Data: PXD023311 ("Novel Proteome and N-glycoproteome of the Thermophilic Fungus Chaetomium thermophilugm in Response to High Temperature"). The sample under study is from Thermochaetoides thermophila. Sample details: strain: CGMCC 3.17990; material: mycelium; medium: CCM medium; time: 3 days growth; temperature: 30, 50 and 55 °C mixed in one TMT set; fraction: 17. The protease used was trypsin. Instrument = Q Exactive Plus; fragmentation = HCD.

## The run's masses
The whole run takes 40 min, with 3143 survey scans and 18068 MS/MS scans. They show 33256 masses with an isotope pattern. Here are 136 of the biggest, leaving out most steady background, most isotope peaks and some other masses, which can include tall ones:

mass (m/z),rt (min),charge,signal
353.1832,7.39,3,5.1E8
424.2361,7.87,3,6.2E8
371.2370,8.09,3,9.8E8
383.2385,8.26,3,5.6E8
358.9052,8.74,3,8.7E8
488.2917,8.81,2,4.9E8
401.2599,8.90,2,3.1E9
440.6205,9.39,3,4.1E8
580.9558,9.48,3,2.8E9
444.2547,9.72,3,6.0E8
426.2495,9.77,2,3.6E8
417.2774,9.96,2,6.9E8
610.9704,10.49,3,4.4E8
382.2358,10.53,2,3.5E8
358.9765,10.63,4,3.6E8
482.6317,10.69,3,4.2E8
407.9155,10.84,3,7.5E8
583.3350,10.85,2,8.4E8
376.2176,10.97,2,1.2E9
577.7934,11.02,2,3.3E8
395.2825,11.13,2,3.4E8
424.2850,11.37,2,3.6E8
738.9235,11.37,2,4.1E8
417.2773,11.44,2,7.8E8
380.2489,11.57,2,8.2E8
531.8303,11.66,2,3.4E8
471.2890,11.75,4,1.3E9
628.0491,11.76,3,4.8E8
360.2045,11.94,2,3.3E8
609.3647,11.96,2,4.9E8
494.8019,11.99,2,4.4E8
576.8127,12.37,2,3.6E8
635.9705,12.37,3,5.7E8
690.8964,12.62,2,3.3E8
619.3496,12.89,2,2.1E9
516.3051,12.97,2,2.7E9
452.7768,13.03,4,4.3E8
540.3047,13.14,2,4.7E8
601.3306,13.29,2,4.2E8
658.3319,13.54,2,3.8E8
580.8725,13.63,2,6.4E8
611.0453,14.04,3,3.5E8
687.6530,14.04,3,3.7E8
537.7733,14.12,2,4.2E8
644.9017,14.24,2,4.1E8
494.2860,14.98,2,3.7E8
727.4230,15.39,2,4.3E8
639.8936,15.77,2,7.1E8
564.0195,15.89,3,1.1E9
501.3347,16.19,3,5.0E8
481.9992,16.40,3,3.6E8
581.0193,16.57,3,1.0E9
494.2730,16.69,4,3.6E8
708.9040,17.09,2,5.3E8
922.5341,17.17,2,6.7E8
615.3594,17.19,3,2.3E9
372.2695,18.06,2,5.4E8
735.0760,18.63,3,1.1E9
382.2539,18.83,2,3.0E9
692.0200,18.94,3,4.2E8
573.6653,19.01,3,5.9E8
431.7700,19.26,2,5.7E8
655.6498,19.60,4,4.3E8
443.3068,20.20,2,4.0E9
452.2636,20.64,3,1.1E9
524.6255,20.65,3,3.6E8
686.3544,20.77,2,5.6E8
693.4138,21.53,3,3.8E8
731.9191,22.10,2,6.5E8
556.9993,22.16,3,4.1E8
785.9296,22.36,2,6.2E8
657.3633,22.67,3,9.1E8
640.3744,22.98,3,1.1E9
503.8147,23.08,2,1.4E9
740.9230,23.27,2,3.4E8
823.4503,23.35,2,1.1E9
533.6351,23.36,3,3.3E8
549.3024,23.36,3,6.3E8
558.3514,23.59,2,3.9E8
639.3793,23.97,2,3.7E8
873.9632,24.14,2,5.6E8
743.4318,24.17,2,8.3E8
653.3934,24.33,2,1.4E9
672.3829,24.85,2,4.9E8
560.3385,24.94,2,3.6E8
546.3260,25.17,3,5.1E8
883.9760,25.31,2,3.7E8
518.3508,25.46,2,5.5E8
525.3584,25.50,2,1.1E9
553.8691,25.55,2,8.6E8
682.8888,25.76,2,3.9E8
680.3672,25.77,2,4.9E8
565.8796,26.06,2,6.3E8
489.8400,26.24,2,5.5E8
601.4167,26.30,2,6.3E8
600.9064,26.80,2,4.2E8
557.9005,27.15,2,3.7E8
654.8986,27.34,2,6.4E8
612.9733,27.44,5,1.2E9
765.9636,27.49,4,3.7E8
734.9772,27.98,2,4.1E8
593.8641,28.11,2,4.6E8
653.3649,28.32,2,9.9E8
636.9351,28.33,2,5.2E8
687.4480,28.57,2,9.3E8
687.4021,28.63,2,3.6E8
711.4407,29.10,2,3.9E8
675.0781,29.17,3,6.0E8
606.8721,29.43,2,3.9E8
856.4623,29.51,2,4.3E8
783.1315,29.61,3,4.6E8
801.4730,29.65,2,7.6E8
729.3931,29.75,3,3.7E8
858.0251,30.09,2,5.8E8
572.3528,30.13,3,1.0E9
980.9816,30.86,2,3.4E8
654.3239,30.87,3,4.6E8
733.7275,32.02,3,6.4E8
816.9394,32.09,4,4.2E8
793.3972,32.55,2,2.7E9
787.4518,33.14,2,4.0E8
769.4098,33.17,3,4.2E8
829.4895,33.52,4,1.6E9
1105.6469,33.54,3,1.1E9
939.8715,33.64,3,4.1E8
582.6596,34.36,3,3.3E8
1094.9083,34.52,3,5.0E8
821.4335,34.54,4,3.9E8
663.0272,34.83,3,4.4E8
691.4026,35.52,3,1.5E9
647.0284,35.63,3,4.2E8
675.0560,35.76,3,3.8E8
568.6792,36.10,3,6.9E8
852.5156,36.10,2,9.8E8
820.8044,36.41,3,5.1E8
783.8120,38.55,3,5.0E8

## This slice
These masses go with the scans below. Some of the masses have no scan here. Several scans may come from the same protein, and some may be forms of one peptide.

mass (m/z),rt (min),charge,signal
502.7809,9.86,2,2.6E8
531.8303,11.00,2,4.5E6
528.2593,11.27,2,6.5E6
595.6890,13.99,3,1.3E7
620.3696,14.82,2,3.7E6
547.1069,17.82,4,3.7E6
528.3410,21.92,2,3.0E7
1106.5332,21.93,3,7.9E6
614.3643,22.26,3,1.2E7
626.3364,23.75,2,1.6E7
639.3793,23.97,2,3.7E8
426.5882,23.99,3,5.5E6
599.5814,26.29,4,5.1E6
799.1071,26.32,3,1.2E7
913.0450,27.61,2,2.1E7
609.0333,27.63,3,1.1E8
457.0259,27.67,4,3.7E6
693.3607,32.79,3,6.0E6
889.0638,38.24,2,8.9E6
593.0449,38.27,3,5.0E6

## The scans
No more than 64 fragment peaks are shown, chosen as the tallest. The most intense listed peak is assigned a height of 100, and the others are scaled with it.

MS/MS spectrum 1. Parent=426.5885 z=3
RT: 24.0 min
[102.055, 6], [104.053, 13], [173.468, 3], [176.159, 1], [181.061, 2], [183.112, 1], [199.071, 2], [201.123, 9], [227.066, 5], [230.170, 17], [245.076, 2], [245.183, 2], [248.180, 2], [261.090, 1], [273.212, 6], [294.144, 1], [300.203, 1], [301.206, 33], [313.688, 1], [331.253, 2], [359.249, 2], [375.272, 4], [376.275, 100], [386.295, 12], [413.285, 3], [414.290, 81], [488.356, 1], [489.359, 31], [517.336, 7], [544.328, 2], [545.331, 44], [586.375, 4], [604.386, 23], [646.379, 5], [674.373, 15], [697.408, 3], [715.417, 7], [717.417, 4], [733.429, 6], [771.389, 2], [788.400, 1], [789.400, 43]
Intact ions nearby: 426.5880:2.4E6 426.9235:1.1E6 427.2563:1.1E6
Possible peptides:
1. [TMT6plex]-ALMEDLK[TMT6plex] (99%)
Source protein: AB hydrolase-1 domain-containing protein (CTHT_0024670, G0S5L4, Chaetomium thermophilum)
Annotation: 102.06 [immonium E], 104.05 [immonium M], 227.07 [int ED-H2O], 230.17 [tag ion], 245.08 [int ED], 245.18 [y2++], 261.09 [int ME], 273.21 [a1], 301.21 [b1], 359.25 [y1-NH3], 376.28 [y1], 386.30 [a2], 414.29 [b2], 489.36 [y2], 517.34 [a3], 545.33 [b3], 586.38 [y3-H2O], 604.39 [y3], 646.38 [a4], 674.37 [b4], 715.42 [y4-H2O], 733.43 [y4], 771.39 [b5-H2O], 789.40 [b5]

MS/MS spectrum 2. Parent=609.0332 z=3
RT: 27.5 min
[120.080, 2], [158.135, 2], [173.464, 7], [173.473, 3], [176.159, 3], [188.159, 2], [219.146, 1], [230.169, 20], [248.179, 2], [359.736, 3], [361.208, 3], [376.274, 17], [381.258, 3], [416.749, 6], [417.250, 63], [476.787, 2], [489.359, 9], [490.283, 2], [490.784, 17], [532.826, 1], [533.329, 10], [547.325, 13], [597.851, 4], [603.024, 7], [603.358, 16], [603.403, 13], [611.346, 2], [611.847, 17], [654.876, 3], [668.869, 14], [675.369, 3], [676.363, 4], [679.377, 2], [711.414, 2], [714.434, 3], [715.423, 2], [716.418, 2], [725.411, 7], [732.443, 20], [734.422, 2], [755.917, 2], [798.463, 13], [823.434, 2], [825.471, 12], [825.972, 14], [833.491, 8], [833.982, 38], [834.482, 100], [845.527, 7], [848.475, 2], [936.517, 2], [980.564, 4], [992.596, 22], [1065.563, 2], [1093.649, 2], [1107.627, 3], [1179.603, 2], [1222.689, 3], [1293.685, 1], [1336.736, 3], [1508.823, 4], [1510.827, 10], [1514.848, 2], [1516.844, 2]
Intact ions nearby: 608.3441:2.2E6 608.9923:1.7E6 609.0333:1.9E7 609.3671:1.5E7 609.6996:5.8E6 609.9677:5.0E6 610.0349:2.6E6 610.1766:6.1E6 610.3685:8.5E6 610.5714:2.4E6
Possible peptides:
1. [TMT6plex]-MK[TMT6plex]DFIENLK[TMT6plex] (99%)
Source protein: AB hydrolase-1 domain-containing protein (CTHT_0024670, G0S5L4, Chaetomium thermophilum)
Annotation: 120.08 [immonium F], 230.17 [tag ion], 359.74 [b2++], 361.21 [b1], 376.27 [y1], 417.25 [b3++], 489.36 [y2], 490.78 [b4++], 547.33 [b5++], 603.02 [parent-H2O+++], 603.36 [parent-NH3+++], 603.40 [y3], 611.85 [b6++], 668.87 [b7++], 714.43 [y4-H2O], 715.42 [y4-NH3], 725.41 [b8++], 732.44 [y4], 833.49 [b3], 845.53 [y5], 980.56 [b4], 992.60 [y6], 1093.65 [b5], 1107.63 [y7], 1222.69 [b6], 1336.74 [b7]

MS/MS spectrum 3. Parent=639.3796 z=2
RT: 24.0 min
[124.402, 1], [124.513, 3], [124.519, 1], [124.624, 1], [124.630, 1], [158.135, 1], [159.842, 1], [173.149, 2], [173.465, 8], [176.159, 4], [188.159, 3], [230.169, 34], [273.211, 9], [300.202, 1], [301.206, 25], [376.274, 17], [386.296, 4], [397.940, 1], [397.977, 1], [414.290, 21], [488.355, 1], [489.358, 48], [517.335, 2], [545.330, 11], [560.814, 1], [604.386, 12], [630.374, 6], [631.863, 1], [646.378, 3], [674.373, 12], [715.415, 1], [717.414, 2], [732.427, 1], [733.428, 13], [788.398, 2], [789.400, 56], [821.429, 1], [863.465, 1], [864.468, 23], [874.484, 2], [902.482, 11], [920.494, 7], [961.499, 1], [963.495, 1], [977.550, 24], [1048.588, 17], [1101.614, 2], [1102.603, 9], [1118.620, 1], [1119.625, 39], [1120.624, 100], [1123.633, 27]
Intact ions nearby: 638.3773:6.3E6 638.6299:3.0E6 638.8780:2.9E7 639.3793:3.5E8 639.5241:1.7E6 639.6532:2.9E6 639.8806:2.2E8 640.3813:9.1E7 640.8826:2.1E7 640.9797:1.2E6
Same neutral mass as scan 1, at another charge and at about the same time. Recurring here: that scan's b2, b3, b4, b5, y1, y2, y3 and y4.
Possible peptides:
1. [TMT6plex]-ALMEDLK[TMT6plex] (99%)
Source protein: AB hydrolase-1 domain-containing protein (CTHT_0024670, G0S5L4, Chaetomium thermophilum)
Annotation: 230.17 [tag ion], 273.21 [a1], 301.21 [b1], 376.27 [y1], 386.30 [a2], 414.29 [b2], 489.36 [y2], 517.34 [a3], 545.33 [b3], 604.39 [y3], 630.37 [parent-H2O++], 646.38 [a4], 674.37 [b4], 715.42 [y4-H2O], 733.43 [y4], 789.40 [b5], 864.47 [y5], 874.48 [a6], 902.48 [b6], 977.55 [y6]

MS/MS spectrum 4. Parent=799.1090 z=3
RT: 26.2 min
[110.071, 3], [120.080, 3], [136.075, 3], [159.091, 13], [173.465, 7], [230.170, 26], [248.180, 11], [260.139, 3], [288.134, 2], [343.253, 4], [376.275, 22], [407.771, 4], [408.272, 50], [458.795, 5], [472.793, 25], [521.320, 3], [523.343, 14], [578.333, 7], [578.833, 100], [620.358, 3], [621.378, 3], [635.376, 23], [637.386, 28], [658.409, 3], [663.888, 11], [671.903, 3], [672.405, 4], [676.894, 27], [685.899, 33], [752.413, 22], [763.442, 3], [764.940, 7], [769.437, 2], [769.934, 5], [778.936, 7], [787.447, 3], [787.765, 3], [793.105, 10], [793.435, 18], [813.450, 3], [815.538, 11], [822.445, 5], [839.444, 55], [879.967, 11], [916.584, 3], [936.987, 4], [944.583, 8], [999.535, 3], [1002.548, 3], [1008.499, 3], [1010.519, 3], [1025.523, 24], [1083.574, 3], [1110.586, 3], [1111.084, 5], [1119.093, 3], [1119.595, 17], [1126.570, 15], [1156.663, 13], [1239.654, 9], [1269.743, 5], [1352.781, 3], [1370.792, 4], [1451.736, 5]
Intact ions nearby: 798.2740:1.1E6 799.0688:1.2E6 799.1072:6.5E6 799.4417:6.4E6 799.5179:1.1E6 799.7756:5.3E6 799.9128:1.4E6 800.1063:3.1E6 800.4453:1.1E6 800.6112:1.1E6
Possible peptides:
1. [TMT6plex]-LK[TMT6plex]DEPDITWSDNFK[TMT6plex] (99%)
Source protein: Protein kinase domain-containing protein (CTHT_0070670, G0SHN5, Chaetomium thermophilum)
Annotation: 120.08 [immonium F], 159.09 [immonium W], 230.17 [tag ion], 260.14 [int TW-CO], 288.13 [int TW], 343.25 [b1], 376.28 [y1], 408.27 [b3++], 472.79 [b4++], 521.32 [b5++], 523.34 [y2], 578.83 [b6++], 620.36 [y3-NH3], 635.38 [b7++], 637.39 [y3], 676.89 [b8-H2O++], 685.90 [b8++], 752.41 [y4], 769.93 [b9-H2O++], 778.94 [b9++], 793.11 [parent-H2O+++], 793.44 [parent-NH3+++], 813.45 [b10-H2O++], 815.54 [b3], 839.44 [y5], 879.97 [b11++], 916.58 [a4], 936.99 [b12++], 944.58 [b4], 1008.50 [y6-NH3], 1010.52 [b13++], 1025.52 [y6], 1126.57 [y7], 1156.66 [b6], 1239.65 [y8], 1269.74 [b7], 1352.78 [b8-H2O], 1370.79 [b8], 1451.74 [y10]

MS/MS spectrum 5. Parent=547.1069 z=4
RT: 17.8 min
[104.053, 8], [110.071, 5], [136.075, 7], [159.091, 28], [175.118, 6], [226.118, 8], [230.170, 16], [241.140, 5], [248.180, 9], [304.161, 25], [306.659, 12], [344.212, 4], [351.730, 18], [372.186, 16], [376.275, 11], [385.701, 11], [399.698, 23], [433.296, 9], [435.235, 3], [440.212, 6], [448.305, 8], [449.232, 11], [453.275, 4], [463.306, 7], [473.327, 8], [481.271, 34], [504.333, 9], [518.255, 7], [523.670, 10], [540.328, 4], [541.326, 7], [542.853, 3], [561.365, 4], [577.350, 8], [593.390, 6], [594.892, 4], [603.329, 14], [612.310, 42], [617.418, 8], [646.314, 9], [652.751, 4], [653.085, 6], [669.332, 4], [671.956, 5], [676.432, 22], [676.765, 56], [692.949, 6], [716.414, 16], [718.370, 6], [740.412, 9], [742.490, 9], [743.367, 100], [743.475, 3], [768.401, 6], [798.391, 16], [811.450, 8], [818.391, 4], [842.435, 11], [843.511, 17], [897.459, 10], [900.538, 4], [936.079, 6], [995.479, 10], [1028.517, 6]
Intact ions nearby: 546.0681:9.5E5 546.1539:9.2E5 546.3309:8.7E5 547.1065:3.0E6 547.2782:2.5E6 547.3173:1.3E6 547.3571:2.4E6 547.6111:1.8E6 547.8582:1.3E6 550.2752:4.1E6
Possible peptides:
1. [TMT6plex]-K[TMT6plex]DVALK[TMT6plex]PELAGK[TMT6plex] (99%)
Source protein: AB hydrolase-1 domain-containing protein (CTHT_0024670, G0S5L4, Chaetomium thermophilum)
Annotation: 230.17 [tag ion], 351.73 [b2++], 376.28 [y1], 433.30 [y2], 448.31 [b6+++], 504.33 [y3], 523.67 [b8+++], 542.85 [parent-NH3++++], 561.37 [b9+++], 617.42 [y4], 671.96 [b6++], 692.95 [y9++], 742.49 [y10++], 843.51 [y6]

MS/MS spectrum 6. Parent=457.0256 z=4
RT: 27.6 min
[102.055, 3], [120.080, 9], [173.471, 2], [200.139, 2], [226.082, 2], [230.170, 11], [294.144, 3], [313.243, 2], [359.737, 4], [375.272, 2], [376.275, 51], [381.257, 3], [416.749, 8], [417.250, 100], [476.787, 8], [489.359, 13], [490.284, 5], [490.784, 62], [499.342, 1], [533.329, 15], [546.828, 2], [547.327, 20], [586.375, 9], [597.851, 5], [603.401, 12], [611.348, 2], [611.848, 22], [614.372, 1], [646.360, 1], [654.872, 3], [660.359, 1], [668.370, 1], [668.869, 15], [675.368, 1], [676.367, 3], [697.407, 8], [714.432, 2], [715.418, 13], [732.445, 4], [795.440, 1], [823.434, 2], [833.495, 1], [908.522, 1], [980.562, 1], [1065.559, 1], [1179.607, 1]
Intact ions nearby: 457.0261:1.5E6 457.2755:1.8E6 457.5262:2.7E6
Same neutral mass as scan 2, in a different charge state and at about the same time. The peaks in common include that scan's b4++, b5++, b6++, b7++, y1, y2, y3 and y4.
Possible peptides:
1. [TMT6plex]-MK[TMT6plex]DFIENLK[TMT6plex] (99%)
Source protein: AB hydrolase-1 domain-containing protein (CTHT_0024670, G0S5L4, Chaetomium thermophilum)
Annotation: 102.06 [immonium E], 120.08 [immonium F], 230.17 [tag ion], 359.74 [b2++], 376.28 [y1], 417.25 [b3++], 489.36 [y2], 490.78 [b4++], 547.33 [b5++], 586.38 [y3-NH3], 603.40 [y3], 611.85 [b6++], 660.36 [b7-NH3++], 668.87 [b7++], 714.43 [y4-H2O], 715.42 [y4-NH3], 732.45 [y4], 833.50 [b3], 980.56 [b4]

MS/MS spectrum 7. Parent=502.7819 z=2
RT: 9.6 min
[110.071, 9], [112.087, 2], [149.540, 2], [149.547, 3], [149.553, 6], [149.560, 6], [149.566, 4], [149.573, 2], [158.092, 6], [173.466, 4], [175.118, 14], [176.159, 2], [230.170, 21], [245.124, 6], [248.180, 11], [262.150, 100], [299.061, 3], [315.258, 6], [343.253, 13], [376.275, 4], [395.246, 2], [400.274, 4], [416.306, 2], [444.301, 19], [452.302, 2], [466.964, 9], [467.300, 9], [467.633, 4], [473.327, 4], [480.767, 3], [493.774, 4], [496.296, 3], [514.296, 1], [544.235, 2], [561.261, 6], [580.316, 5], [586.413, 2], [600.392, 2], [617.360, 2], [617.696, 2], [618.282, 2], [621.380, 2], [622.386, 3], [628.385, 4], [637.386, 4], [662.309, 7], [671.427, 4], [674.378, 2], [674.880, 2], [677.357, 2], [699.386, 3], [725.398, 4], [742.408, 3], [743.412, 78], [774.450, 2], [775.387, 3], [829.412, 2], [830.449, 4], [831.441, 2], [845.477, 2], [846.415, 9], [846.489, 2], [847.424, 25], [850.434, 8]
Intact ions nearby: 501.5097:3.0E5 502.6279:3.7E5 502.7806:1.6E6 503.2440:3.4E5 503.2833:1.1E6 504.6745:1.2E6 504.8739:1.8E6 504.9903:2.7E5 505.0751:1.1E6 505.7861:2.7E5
Possible peptides:
1. [TMT6plex]-LTPSDSR (95%)
Source protein: AB hydrolase-1 domain-containing protein (CTHT_0024670, G0S5L4, Chaetomium thermophilum)
Annotation: 112.09 [immonium R-NH3], 158.09 [y1-NH3], 175.12 [y1], 230.17 [tag ion], 245.12 [y2-NH3], 262.15 [y2], 315.26 [a1], 343.25 [b1], 416.31 [a2], 444.30 [b2], 493.77 [parent-H2O++], 544.24 [y5-NH3], 561.26 [y5], 600.39 [a4], 628.39 [b4], 662.31 [y6], 725.40 [b5-H2O], 743.41 [b5], 830.45 [b6]

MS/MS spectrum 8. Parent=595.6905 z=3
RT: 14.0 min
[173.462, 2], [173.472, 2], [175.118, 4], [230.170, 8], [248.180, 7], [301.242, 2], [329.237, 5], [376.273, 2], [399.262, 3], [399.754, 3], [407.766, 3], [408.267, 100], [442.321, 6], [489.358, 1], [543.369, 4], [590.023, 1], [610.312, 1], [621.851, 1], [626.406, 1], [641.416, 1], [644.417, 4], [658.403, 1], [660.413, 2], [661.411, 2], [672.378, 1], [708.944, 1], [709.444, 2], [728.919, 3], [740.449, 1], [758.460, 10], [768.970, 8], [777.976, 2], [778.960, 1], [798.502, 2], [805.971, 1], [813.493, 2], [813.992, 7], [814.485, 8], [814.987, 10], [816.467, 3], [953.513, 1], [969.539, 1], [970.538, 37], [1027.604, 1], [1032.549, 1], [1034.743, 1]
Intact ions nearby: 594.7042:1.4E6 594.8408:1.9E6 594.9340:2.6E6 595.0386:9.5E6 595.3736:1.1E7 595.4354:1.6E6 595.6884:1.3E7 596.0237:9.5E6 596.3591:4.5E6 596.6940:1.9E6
Possible peptides:
1. [TMT6plex]-VITTNPDPSVK[TMT6plex]R (99%)
Source protein: Protein kinase domain-containing protein (CTHT_0070670, G0SHN5, Chaetomium thermophilum)
Annotation: 175.12 [y1], 230.17 [tag ion], 301.24 [a1], 329.24 [b1], 399.26 [y5-H2O++], 399.75 [y5-NH3++], 408.27 [y5++], 442.32 [b2], 543.37 [b3], 621.85 [y9++], 626.41 [b4-H2O], 641.42 [int PSVK[TMT6plex]], 644.42 [b4], 672.38 [y10++], 728.92 [y11++], 740.45 [b5-H2O], 758.46 [b5], 798.50 [y5-NH3], 805.97 [b11++], 953.51 [b7-NH3], 970.54 [b7], 1027.60 [y7]

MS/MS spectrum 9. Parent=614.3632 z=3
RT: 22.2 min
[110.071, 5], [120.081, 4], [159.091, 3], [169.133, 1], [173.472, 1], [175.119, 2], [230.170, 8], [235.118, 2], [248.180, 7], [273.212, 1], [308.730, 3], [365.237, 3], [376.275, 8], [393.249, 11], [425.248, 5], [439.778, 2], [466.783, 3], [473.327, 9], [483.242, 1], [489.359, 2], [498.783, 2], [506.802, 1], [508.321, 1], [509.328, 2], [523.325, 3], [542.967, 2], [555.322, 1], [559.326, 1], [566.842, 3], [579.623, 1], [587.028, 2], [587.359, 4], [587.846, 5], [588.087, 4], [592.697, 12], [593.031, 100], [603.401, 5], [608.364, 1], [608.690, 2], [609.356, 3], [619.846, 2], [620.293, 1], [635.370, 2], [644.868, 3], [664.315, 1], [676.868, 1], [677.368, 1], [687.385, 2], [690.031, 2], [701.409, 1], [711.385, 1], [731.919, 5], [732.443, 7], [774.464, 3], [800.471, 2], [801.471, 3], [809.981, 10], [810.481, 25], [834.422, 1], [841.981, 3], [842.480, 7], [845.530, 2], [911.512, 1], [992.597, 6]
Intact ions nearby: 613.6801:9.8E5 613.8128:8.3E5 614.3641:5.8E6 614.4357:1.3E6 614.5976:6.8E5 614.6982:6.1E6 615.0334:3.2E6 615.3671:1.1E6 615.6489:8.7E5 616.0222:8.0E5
Against scan 2, the neutral mass is about 15.99 Da heavier. Recurring here: that scan's y1, y2, y3, y4, y5 and y6. Shifted by that mass, divided by the ion's charge: that scan's b3++ to 425.25, b4++ to 498.78, b5++ to 555.32, b6++ to 619.85, b7++ to 676.87.
Possible peptides:
1. [TMT6plex]-M[Oxidation]K[TMT6plex]DFIENLK[TMT6plex] (90%)
Source protein: AB hydrolase-1 domain-containing protein (CTHT_0024670, G0S5L4, Chaetomium thermophilum)
Annotation: 120.08 [immonium F], 230.17 [tag ion], 376.28 [y1], 425.25 [b3++], 489.36 [y2], 498.78 [b4++], 555.32 [b5++], 593.03 [parent-CH4SO+++], 603.40 [y3], 608.36 [parent-H2O+++], 608.69 [parent-NH3+++], 619.85 [b6++], 676.87 [b7++], 677.37 [b7++ isotope], 732.44 [y4], 845.53 [y5], 992.60 [y6]

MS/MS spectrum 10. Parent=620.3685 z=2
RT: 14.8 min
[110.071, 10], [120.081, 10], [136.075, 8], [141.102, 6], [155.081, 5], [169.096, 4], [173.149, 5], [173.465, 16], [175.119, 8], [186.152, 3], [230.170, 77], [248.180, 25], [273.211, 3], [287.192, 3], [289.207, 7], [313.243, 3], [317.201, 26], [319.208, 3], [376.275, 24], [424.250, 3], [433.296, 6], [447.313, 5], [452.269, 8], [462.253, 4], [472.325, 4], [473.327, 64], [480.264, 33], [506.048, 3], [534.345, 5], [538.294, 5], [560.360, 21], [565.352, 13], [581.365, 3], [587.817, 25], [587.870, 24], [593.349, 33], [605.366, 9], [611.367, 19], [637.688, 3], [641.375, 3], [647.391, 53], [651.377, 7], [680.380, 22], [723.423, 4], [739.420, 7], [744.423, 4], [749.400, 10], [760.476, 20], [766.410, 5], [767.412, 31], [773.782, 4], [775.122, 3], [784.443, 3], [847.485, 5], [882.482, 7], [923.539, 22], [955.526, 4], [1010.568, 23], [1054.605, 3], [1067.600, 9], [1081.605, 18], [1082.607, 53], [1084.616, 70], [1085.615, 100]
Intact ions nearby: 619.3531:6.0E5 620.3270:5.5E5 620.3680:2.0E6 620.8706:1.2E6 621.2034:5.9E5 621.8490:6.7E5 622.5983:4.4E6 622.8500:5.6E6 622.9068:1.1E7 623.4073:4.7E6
Possible peptides:
1. [TMT6plex]-SYISSPK[TMT6plex] (99%)
Source protein: Oxidoreductase-like protein (CTHT_0032850, G0S5G2, Chaetomium thermophilum)
Annotation: 136.08 [immonium Y], 230.17 [tag ion], 289.21 [a1], 317.20 [b1], 376.28 [y1], 452.27 [a2], 462.25 [b2-H2O], 473.33 [y2], 480.26 [b2], 560.36 [y3], 565.35 [a3], 593.35 [b3], 611.37 [parent-H2O++], 647.39 [y4], 680.38 [b4], 739.42 [a5], 749.40 [b5-H2O], 760.48 [y5], 767.41 [b5], 923.54 [y6]

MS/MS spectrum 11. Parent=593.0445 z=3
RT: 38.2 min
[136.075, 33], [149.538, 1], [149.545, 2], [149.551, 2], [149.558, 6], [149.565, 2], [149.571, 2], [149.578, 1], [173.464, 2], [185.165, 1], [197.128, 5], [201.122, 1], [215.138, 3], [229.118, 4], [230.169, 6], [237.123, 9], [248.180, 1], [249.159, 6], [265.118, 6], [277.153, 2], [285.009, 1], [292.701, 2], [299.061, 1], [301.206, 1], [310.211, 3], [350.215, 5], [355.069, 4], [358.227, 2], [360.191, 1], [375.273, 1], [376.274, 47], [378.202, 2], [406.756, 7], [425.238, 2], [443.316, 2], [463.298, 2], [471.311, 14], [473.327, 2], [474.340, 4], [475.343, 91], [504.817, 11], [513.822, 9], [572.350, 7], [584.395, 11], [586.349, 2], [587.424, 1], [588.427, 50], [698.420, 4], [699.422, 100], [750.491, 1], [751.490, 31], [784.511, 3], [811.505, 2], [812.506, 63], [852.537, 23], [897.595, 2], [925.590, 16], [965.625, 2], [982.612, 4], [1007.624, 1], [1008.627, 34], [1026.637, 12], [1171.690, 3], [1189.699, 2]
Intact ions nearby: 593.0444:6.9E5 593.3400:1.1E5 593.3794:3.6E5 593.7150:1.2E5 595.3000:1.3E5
Possible peptides:
1. [TMT6plex]-AGLIDLLTYIVK[TMT6plex] (99%)
Source protein: Protein kinase domain-containing protein (CTHT_0070670, G0SHN5, Chaetomium thermophilum)
Annotation: 136.08 [immonium Y], 197.13 [int LT-H2O], 201.12 [int ID-CO], 215.14 [int LT], 229.12 [int ID], 230.17 [tag ion], 237.12 [int TY-CO], 249.16 [int YI-CO], 265.12 [int TY], 277.15 [int YI], 301.21 [b1], 358.23 [b2], 360.19 [int LTY-H2O], 376.27 [y1], 378.20 [int LTY], 443.32 [a3], 471.31 [b3], 475.34 [y2], 584.40 [b4], 588.43 [y3], 699.42 [b5], 751.49 [y4], 784.51 [a6], 812.51 [b6], 852.54 [y5], 897.60 [a7], 925.59 [b7], 965.63 [y6], 1008.63 [b8-H2O], 1026.64 [b8], 1171.69 [b9-H2O], 1189.70 [b9]

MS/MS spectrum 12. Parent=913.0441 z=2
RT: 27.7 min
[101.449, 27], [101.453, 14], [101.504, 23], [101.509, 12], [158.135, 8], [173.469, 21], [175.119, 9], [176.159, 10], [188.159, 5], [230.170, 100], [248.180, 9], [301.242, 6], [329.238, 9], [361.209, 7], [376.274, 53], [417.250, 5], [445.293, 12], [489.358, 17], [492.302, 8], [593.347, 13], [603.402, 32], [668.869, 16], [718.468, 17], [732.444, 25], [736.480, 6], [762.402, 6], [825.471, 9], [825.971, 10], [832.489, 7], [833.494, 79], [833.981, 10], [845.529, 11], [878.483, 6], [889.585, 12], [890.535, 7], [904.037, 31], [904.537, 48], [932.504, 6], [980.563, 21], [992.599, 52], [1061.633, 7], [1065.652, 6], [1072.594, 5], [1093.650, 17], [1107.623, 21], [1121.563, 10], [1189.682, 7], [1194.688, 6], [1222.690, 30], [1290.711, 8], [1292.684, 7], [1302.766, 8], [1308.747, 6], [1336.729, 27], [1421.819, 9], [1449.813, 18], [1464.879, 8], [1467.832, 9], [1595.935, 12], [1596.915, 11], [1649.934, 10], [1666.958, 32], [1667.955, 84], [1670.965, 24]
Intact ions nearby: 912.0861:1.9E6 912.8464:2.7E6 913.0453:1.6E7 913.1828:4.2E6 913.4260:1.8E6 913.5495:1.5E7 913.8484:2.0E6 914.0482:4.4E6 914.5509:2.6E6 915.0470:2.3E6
Same neutral mass as scan 6, at another charge and at about the same time. Shared peaks include that scan's b3, b4, b7++, y1, y2, y3 and y4.
Possible peptides:
1. [TMT6plex]-MK[TMT6plex]DFIENLK[TMT6plex] (99%)
Source protein: AB hydrolase-1 domain-containing protein (CTHT_0024670, G0S5L4, Chaetomium thermophilum)
Annotation: 230.17 [tag ion], 361.21 [b1], 376.27 [y1], 489.36 [y2], 603.40 [y3], 668.87 [b7++], 718.47 [b2], 732.44 [y4], 833.49 [b3], 845.53 [y5], 904.04 [parent-H2O++], 904.54 [parent-NH3++], 980.56 [b4], 992.60 [y6], 1065.65 [a5], 1093.65 [b5], 1107.62 [y7], 1194.69 [a6], 1222.69 [b6], 1336.73 [b7], 1421.82 [a8], 1449.81 [b8], 1464.88 [y8]
Probable second peptide in the scan: [TMT6plex]-VYTPTSNEITVLQGDK[TMT6plex]PIFR (3+), giving 175.12 [y1], 492.30 [b2], 593.35 [b3], 878.48 [b6], 889.59 [y5], 1061.63 [y7], 1121.56 [b8], 1189.68 [y8], 1302.77 [y9]

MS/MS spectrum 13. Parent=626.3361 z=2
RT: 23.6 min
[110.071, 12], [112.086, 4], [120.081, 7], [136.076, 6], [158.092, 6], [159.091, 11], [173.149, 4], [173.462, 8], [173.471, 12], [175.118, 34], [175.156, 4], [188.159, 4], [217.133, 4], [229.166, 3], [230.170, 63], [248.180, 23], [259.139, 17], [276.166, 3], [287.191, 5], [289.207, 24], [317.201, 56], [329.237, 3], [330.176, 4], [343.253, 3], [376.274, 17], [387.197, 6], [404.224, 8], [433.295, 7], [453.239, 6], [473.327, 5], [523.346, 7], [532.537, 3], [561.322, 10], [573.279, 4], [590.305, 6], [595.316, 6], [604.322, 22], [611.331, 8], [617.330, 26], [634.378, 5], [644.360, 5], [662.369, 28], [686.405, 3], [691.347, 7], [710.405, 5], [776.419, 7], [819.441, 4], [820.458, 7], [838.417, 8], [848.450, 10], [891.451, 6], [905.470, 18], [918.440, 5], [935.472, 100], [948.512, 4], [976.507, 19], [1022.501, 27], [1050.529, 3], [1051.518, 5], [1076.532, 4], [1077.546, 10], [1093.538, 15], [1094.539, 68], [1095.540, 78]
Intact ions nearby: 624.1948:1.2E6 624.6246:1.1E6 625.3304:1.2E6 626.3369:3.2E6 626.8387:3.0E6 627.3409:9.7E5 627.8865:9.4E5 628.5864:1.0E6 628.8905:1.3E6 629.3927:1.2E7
Possible peptides:
1. [TMT6plex]-SPFTWGATR (99%)
Source protein: Beta-glucosidase cel3A (CTHT_0022080, G0S404, Chaetomium thermophilum)
Annotation: 112.09 [immonium R-NH3], 120.08 [immonium F], 158.09 [y1-NH3], 159.09 [immonium W], 175.12 [y1], 230.17 [tag ion], 259.14 [y2-NH3], 276.17 [y2], 289.21 [a1], 317.20 [b1], 330.18 [y3-NH3], 387.20 [y4-NH3], 404.22 [y4], 561.32 [b3], 573.28 [y5-NH3], 590.31 [y5], 617.33 [parent-H2O++], 634.38 [a4], 644.36 [b4-H2O], 662.37 [b4], 691.35 [y6], 820.46 [a5], 838.42 [y7], 848.45 [b5], 905.47 [b6], 918.44 [y8-NH3], 935.47 [y8], 948.51 [a7], 976.51 [b7], 1077.55 [b8]

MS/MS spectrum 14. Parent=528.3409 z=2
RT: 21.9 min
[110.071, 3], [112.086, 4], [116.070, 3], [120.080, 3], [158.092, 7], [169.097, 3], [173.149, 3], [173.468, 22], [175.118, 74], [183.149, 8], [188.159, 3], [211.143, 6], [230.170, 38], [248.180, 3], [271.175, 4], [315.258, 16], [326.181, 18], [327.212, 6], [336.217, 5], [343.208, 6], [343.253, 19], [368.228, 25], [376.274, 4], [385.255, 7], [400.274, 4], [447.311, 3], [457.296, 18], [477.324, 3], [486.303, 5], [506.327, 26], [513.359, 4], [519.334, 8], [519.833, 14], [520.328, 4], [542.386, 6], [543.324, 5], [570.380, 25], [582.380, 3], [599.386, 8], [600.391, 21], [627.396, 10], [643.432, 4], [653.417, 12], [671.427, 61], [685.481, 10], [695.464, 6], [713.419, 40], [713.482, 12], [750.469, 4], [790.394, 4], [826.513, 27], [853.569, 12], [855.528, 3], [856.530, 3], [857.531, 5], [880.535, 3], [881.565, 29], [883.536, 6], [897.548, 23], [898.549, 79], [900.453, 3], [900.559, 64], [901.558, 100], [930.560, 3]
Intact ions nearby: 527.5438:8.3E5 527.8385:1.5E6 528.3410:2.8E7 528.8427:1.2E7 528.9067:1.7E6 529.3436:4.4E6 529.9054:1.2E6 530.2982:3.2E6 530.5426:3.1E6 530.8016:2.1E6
Possible peptides:
1. [TMT6plex]-LGLSIPAR (75%)
2. [TMT6plex]-LNLTPIR (10%)
3. other (15%)
More than one sequence is compatible with the scan.
Source protein: Protein kinase domain-containing protein (CTHT_0070670, G0SHN5, Chaetomium thermophilum), if the peptide is right
Annotation (best match): 112.09 [immonium R-NH3], 158.09 [y1-NH3], 175.12 [y1], 230.17 [tag ion], 315.26 [a1], 326.18 [y3-NH3], 343.21 [y3], 343.25 [b1], 400.27 [b2], 513.36 [b3], 519.33 [parent-H2O++], 519.83 [parent-NH3++], 543.32 [y5], 582.38 [b4-H2O], 600.39 [b4], 695.46 [b5-H2O], 853.57 [a7], 881.57 [b7]

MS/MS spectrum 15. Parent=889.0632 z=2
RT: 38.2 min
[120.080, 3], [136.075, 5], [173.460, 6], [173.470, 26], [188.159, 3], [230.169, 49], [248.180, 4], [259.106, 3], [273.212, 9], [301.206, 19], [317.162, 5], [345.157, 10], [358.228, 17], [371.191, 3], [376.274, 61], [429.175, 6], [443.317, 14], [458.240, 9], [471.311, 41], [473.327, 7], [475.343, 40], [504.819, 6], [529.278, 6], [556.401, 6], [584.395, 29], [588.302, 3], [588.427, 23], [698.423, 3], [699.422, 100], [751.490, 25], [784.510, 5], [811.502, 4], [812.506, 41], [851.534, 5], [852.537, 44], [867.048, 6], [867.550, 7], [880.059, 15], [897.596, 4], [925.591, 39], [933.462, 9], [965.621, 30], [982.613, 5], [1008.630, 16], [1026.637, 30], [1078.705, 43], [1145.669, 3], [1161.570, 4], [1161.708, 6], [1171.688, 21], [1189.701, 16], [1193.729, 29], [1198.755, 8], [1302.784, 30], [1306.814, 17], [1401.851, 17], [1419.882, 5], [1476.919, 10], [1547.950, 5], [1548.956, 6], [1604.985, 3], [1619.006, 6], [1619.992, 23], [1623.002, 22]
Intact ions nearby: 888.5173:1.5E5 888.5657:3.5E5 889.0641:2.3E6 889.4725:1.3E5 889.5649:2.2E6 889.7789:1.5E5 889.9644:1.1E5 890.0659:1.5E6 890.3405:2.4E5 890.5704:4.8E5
Same neutral mass as scan 11, at another charge and at about the same time. Recurring here: that scan's b8, b9, y1, y2, y3, y4, y5 and y6.
Possible peptides:
1. [TMT6plex]-AGLIDLLTYIVK[TMT6plex] (99%)
Source protein: Protein kinase domain-containing protein (CTHT_0070670, G0SHN5, Chaetomium thermophilum)
Annotation: 136.08 [immonium Y], 230.17 [tag ion], 273.21 [a1], 301.21 [b1], 358.23 [b2], 376.27 [y1], 443.32 [a3], 471.31 [b3], 475.34 [y2], 556.40 [a4], 584.40 [b4], 588.43 [y3], 699.42 [b5], 751.49 [y4], 784.51 [a6], 812.51 [b6], 852.54 [y5], 880.06 [parent-H2O++], 897.60 [a7], 925.59 [b7], 965.62 [y6], 1008.63 [b8-H2O], 1026.64 [b8], 1078.71 [y7], 1161.71 [a9], 1171.69 [b9-H2O], 1189.70 [b9], 1193.73 [y8], 1302.78 [b10], 1306.81 [y9], 1401.85 [b11], 1476.92 [y11]

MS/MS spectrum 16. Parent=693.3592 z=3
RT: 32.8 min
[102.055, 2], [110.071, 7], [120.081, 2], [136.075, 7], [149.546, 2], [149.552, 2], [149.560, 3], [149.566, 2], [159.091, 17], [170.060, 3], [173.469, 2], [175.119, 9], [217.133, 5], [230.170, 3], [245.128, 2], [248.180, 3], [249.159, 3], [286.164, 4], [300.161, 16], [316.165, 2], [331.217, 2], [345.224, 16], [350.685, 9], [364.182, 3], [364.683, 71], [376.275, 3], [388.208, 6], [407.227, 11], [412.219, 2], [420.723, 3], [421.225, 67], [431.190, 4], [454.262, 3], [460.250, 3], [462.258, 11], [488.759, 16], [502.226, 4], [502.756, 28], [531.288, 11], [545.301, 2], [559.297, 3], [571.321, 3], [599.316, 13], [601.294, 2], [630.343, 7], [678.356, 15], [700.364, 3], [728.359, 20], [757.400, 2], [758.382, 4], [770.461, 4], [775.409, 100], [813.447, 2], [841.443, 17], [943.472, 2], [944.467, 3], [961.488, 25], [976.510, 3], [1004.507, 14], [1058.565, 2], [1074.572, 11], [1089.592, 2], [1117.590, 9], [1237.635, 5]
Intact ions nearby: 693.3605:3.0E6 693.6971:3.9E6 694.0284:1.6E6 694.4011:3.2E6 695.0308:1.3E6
Possible peptides:
1. [TMT6plex]-TMHELYLWPFADAVR (99%)
Source protein: Beta-glucosidase cel3A (CTHT_0022080, G0S404, Chaetomium thermophilum)
Annotation: 102.06 [immonium E], 110.07 [immonium H], 120.08 [immonium F], 136.08 [immonium Y], 159.09 [immonium W], 175.12 [y1], 217.13 [int PF-CO], 230.17 [tag ion], 245.13 [int PF], 300.16 [b3++], 316.17 [int PFA], 331.22 [b1], 345.22 [y3], 364.68 [b4++], 388.21 [y7++], 412.22 [b5-H2O++], 421.23 [b5++], 431.19 [int PFAD], 460.25 [y4], 462.26 [b2], 502.23 [int PFADA], 502.76 [b6++], 531.29 [y5], 559.30 [b7++], 571.32 [a3], 599.32 [b3], 601.29 [int PFADAV], 678.36 [y6], 700.36 [a4], 728.36 [b4], 757.40 [y7-H2O], 758.38 [y7-NH3], 775.41 [y7], 813.45 [a5], 841.44 [b5], 943.47 [y8-H2O], 944.47 [y8-NH3], 961.49 [y8], 976.51 [a6], 1004.51 [b6], 1074.57 [y9], 1089.59 [a7], 1117.59 [b7], 1237.64 [y10]

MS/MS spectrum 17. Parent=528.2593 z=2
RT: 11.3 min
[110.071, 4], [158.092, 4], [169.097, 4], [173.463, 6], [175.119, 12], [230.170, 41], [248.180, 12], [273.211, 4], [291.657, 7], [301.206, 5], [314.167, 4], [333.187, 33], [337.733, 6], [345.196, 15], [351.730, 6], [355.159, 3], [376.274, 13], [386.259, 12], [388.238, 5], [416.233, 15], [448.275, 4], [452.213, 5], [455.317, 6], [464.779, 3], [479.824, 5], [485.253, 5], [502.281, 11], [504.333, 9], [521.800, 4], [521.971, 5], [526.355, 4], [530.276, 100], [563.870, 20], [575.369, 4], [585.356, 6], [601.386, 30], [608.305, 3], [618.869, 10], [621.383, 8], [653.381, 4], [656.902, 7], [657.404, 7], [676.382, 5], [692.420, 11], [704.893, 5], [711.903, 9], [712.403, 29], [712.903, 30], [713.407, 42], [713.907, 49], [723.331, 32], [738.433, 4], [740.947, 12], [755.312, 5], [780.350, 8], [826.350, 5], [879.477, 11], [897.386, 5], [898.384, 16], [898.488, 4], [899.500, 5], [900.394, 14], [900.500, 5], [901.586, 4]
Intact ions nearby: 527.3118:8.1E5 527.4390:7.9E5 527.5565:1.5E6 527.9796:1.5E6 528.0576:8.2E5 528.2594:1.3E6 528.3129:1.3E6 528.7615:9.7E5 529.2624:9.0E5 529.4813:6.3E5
Possible peptides:
1. [TMT6plex]-AFC[Carbamidomethyl]DGTR (90%)
Source protein: Uncharacterized protein (CTHT_0058820, G0SCY5, Chaetomium thermophilum)
Annotation: 158.09 [y1-NH3], 175.12 [y1], 230.17 [tag ion], 273.21 [a1], 301.21 [b1], 333.19 [y3], 448.28 [b2], 608.31 [b3], 723.33 [b4], 755.31 [y6], 780.35 [b5]

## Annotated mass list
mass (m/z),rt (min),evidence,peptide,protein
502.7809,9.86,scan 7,[TMT6plex]-LTPSDSR,AB hydrolase-1 domain-containing protein (G0S5L4)
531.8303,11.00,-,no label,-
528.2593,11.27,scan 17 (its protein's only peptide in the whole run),[TMT6plex]-AFC[Carbamidomethyl]DGTR,Uncharacterized protein (G0SCY5) (rests on one peptide)
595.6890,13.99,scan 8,[TMT6plex]-VITTNPDPSVK[TMT6plex]R,Protein kinase domain-containing protein (G0SHN5)
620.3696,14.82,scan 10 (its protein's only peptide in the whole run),[TMT6plex]-SYISSPK[TMT6plex],Oxidoreductase-like protein (G0S5G2) (rests on one peptide)
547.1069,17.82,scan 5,[TMT6plex]-K[TMT6plex]DVALK[TMT6plex]PELAGK[TMT6plex],AB hydrolase-1 domain-containing protein (G0S5L4)
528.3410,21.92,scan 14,[TMT6plex]-LGLSIPAR (uncertain),"Protein kinase domain-containing protein (G0SHN5), if the peptide is right"
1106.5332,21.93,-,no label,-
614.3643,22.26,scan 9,[TMT6plex]-M[Oxidation]K[TMT6plex]DFIENLK[TMT6plex],AB hydrolase-1 domain-containing protein (G0S5L4)
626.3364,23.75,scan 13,[TMT6plex]-SPFTWGATR,Beta-glucosidase cel3A (G0S404)
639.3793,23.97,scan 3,[TMT6plex]-ALMEDLK[TMT6plex],AB hydrolase-1 domain-containing protein (G0S5L4)
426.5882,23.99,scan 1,[TMT6plex]-ALMEDLK[TMT6plex],AB hydrolase-1 domain-containing protein (G0S5L4)
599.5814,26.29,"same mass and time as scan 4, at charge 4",[TMT6plex]-LK[TMT6plex]DEPDITWSDNFK[TMT6plex],Protein kinase domain-containing protein (G0SHN5)
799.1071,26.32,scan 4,[TMT6plex]-LK[TMT6plex]DEPDITWSDNFK[TMT6plex],Protein kinase domain-containing protein (G0SHN5)
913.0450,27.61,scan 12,[TMT6plex]-MK[TMT6plex]DFIENLK[TMT6plex],AB hydrolase-1 domain-containing protein (G0S5L4)
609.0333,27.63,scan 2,[TMT6plex]-MK[TMT6plex]DFIENLK[TMT6plex],AB hydrolase-1 domain-containing protein (G0S5L4)
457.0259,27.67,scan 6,[TMT6plex]-MK[TMT6plex]DFIENLK[TMT6plex],AB hydrolase-1 domain-containing protein (G0S5L4)
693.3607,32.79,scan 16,[TMT6plex]-TMHELYLWPFADAVR,Beta-glucosidase cel3A (G0S404)
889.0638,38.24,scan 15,[TMT6plex]-AGLIDLLTYIVK[TMT6plex],Protein kinase domain-containing protein (G0SHN5)
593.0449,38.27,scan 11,[TMT6plex]-AGLIDLLTYIVK[TMT6plex],Protein kinase domain-containing protein (G0SHN5)

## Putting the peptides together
- Scans 1, 2, 3, 5, 6, 7, 9 and 12: 4 peptides of AB hydrolase-1 domain-containing protein (CTHT_0024670, G0S5L4, Chaetomium thermophilum). These scans cover residues 73-79, 272-278 and 368-388 of its 428 residues.
- Scans 4, 8, 11 and 15: 3 peptides of Protein kinase domain-containing protein (CTHT_0070670, G0SHN5, Chaetomium thermophilum). These scans cover residues 246-257, 428-439 and 445-458 of its 686 residues. Scan 14 may belong here too.
- Scans 13 and 16: 2 peptides of Beta-glucosidase cel3A (CTHT_0022080, G0S404, Chaetomium thermophilum). These scans cover residues 195-209 and 568-576 of its 1437 residues.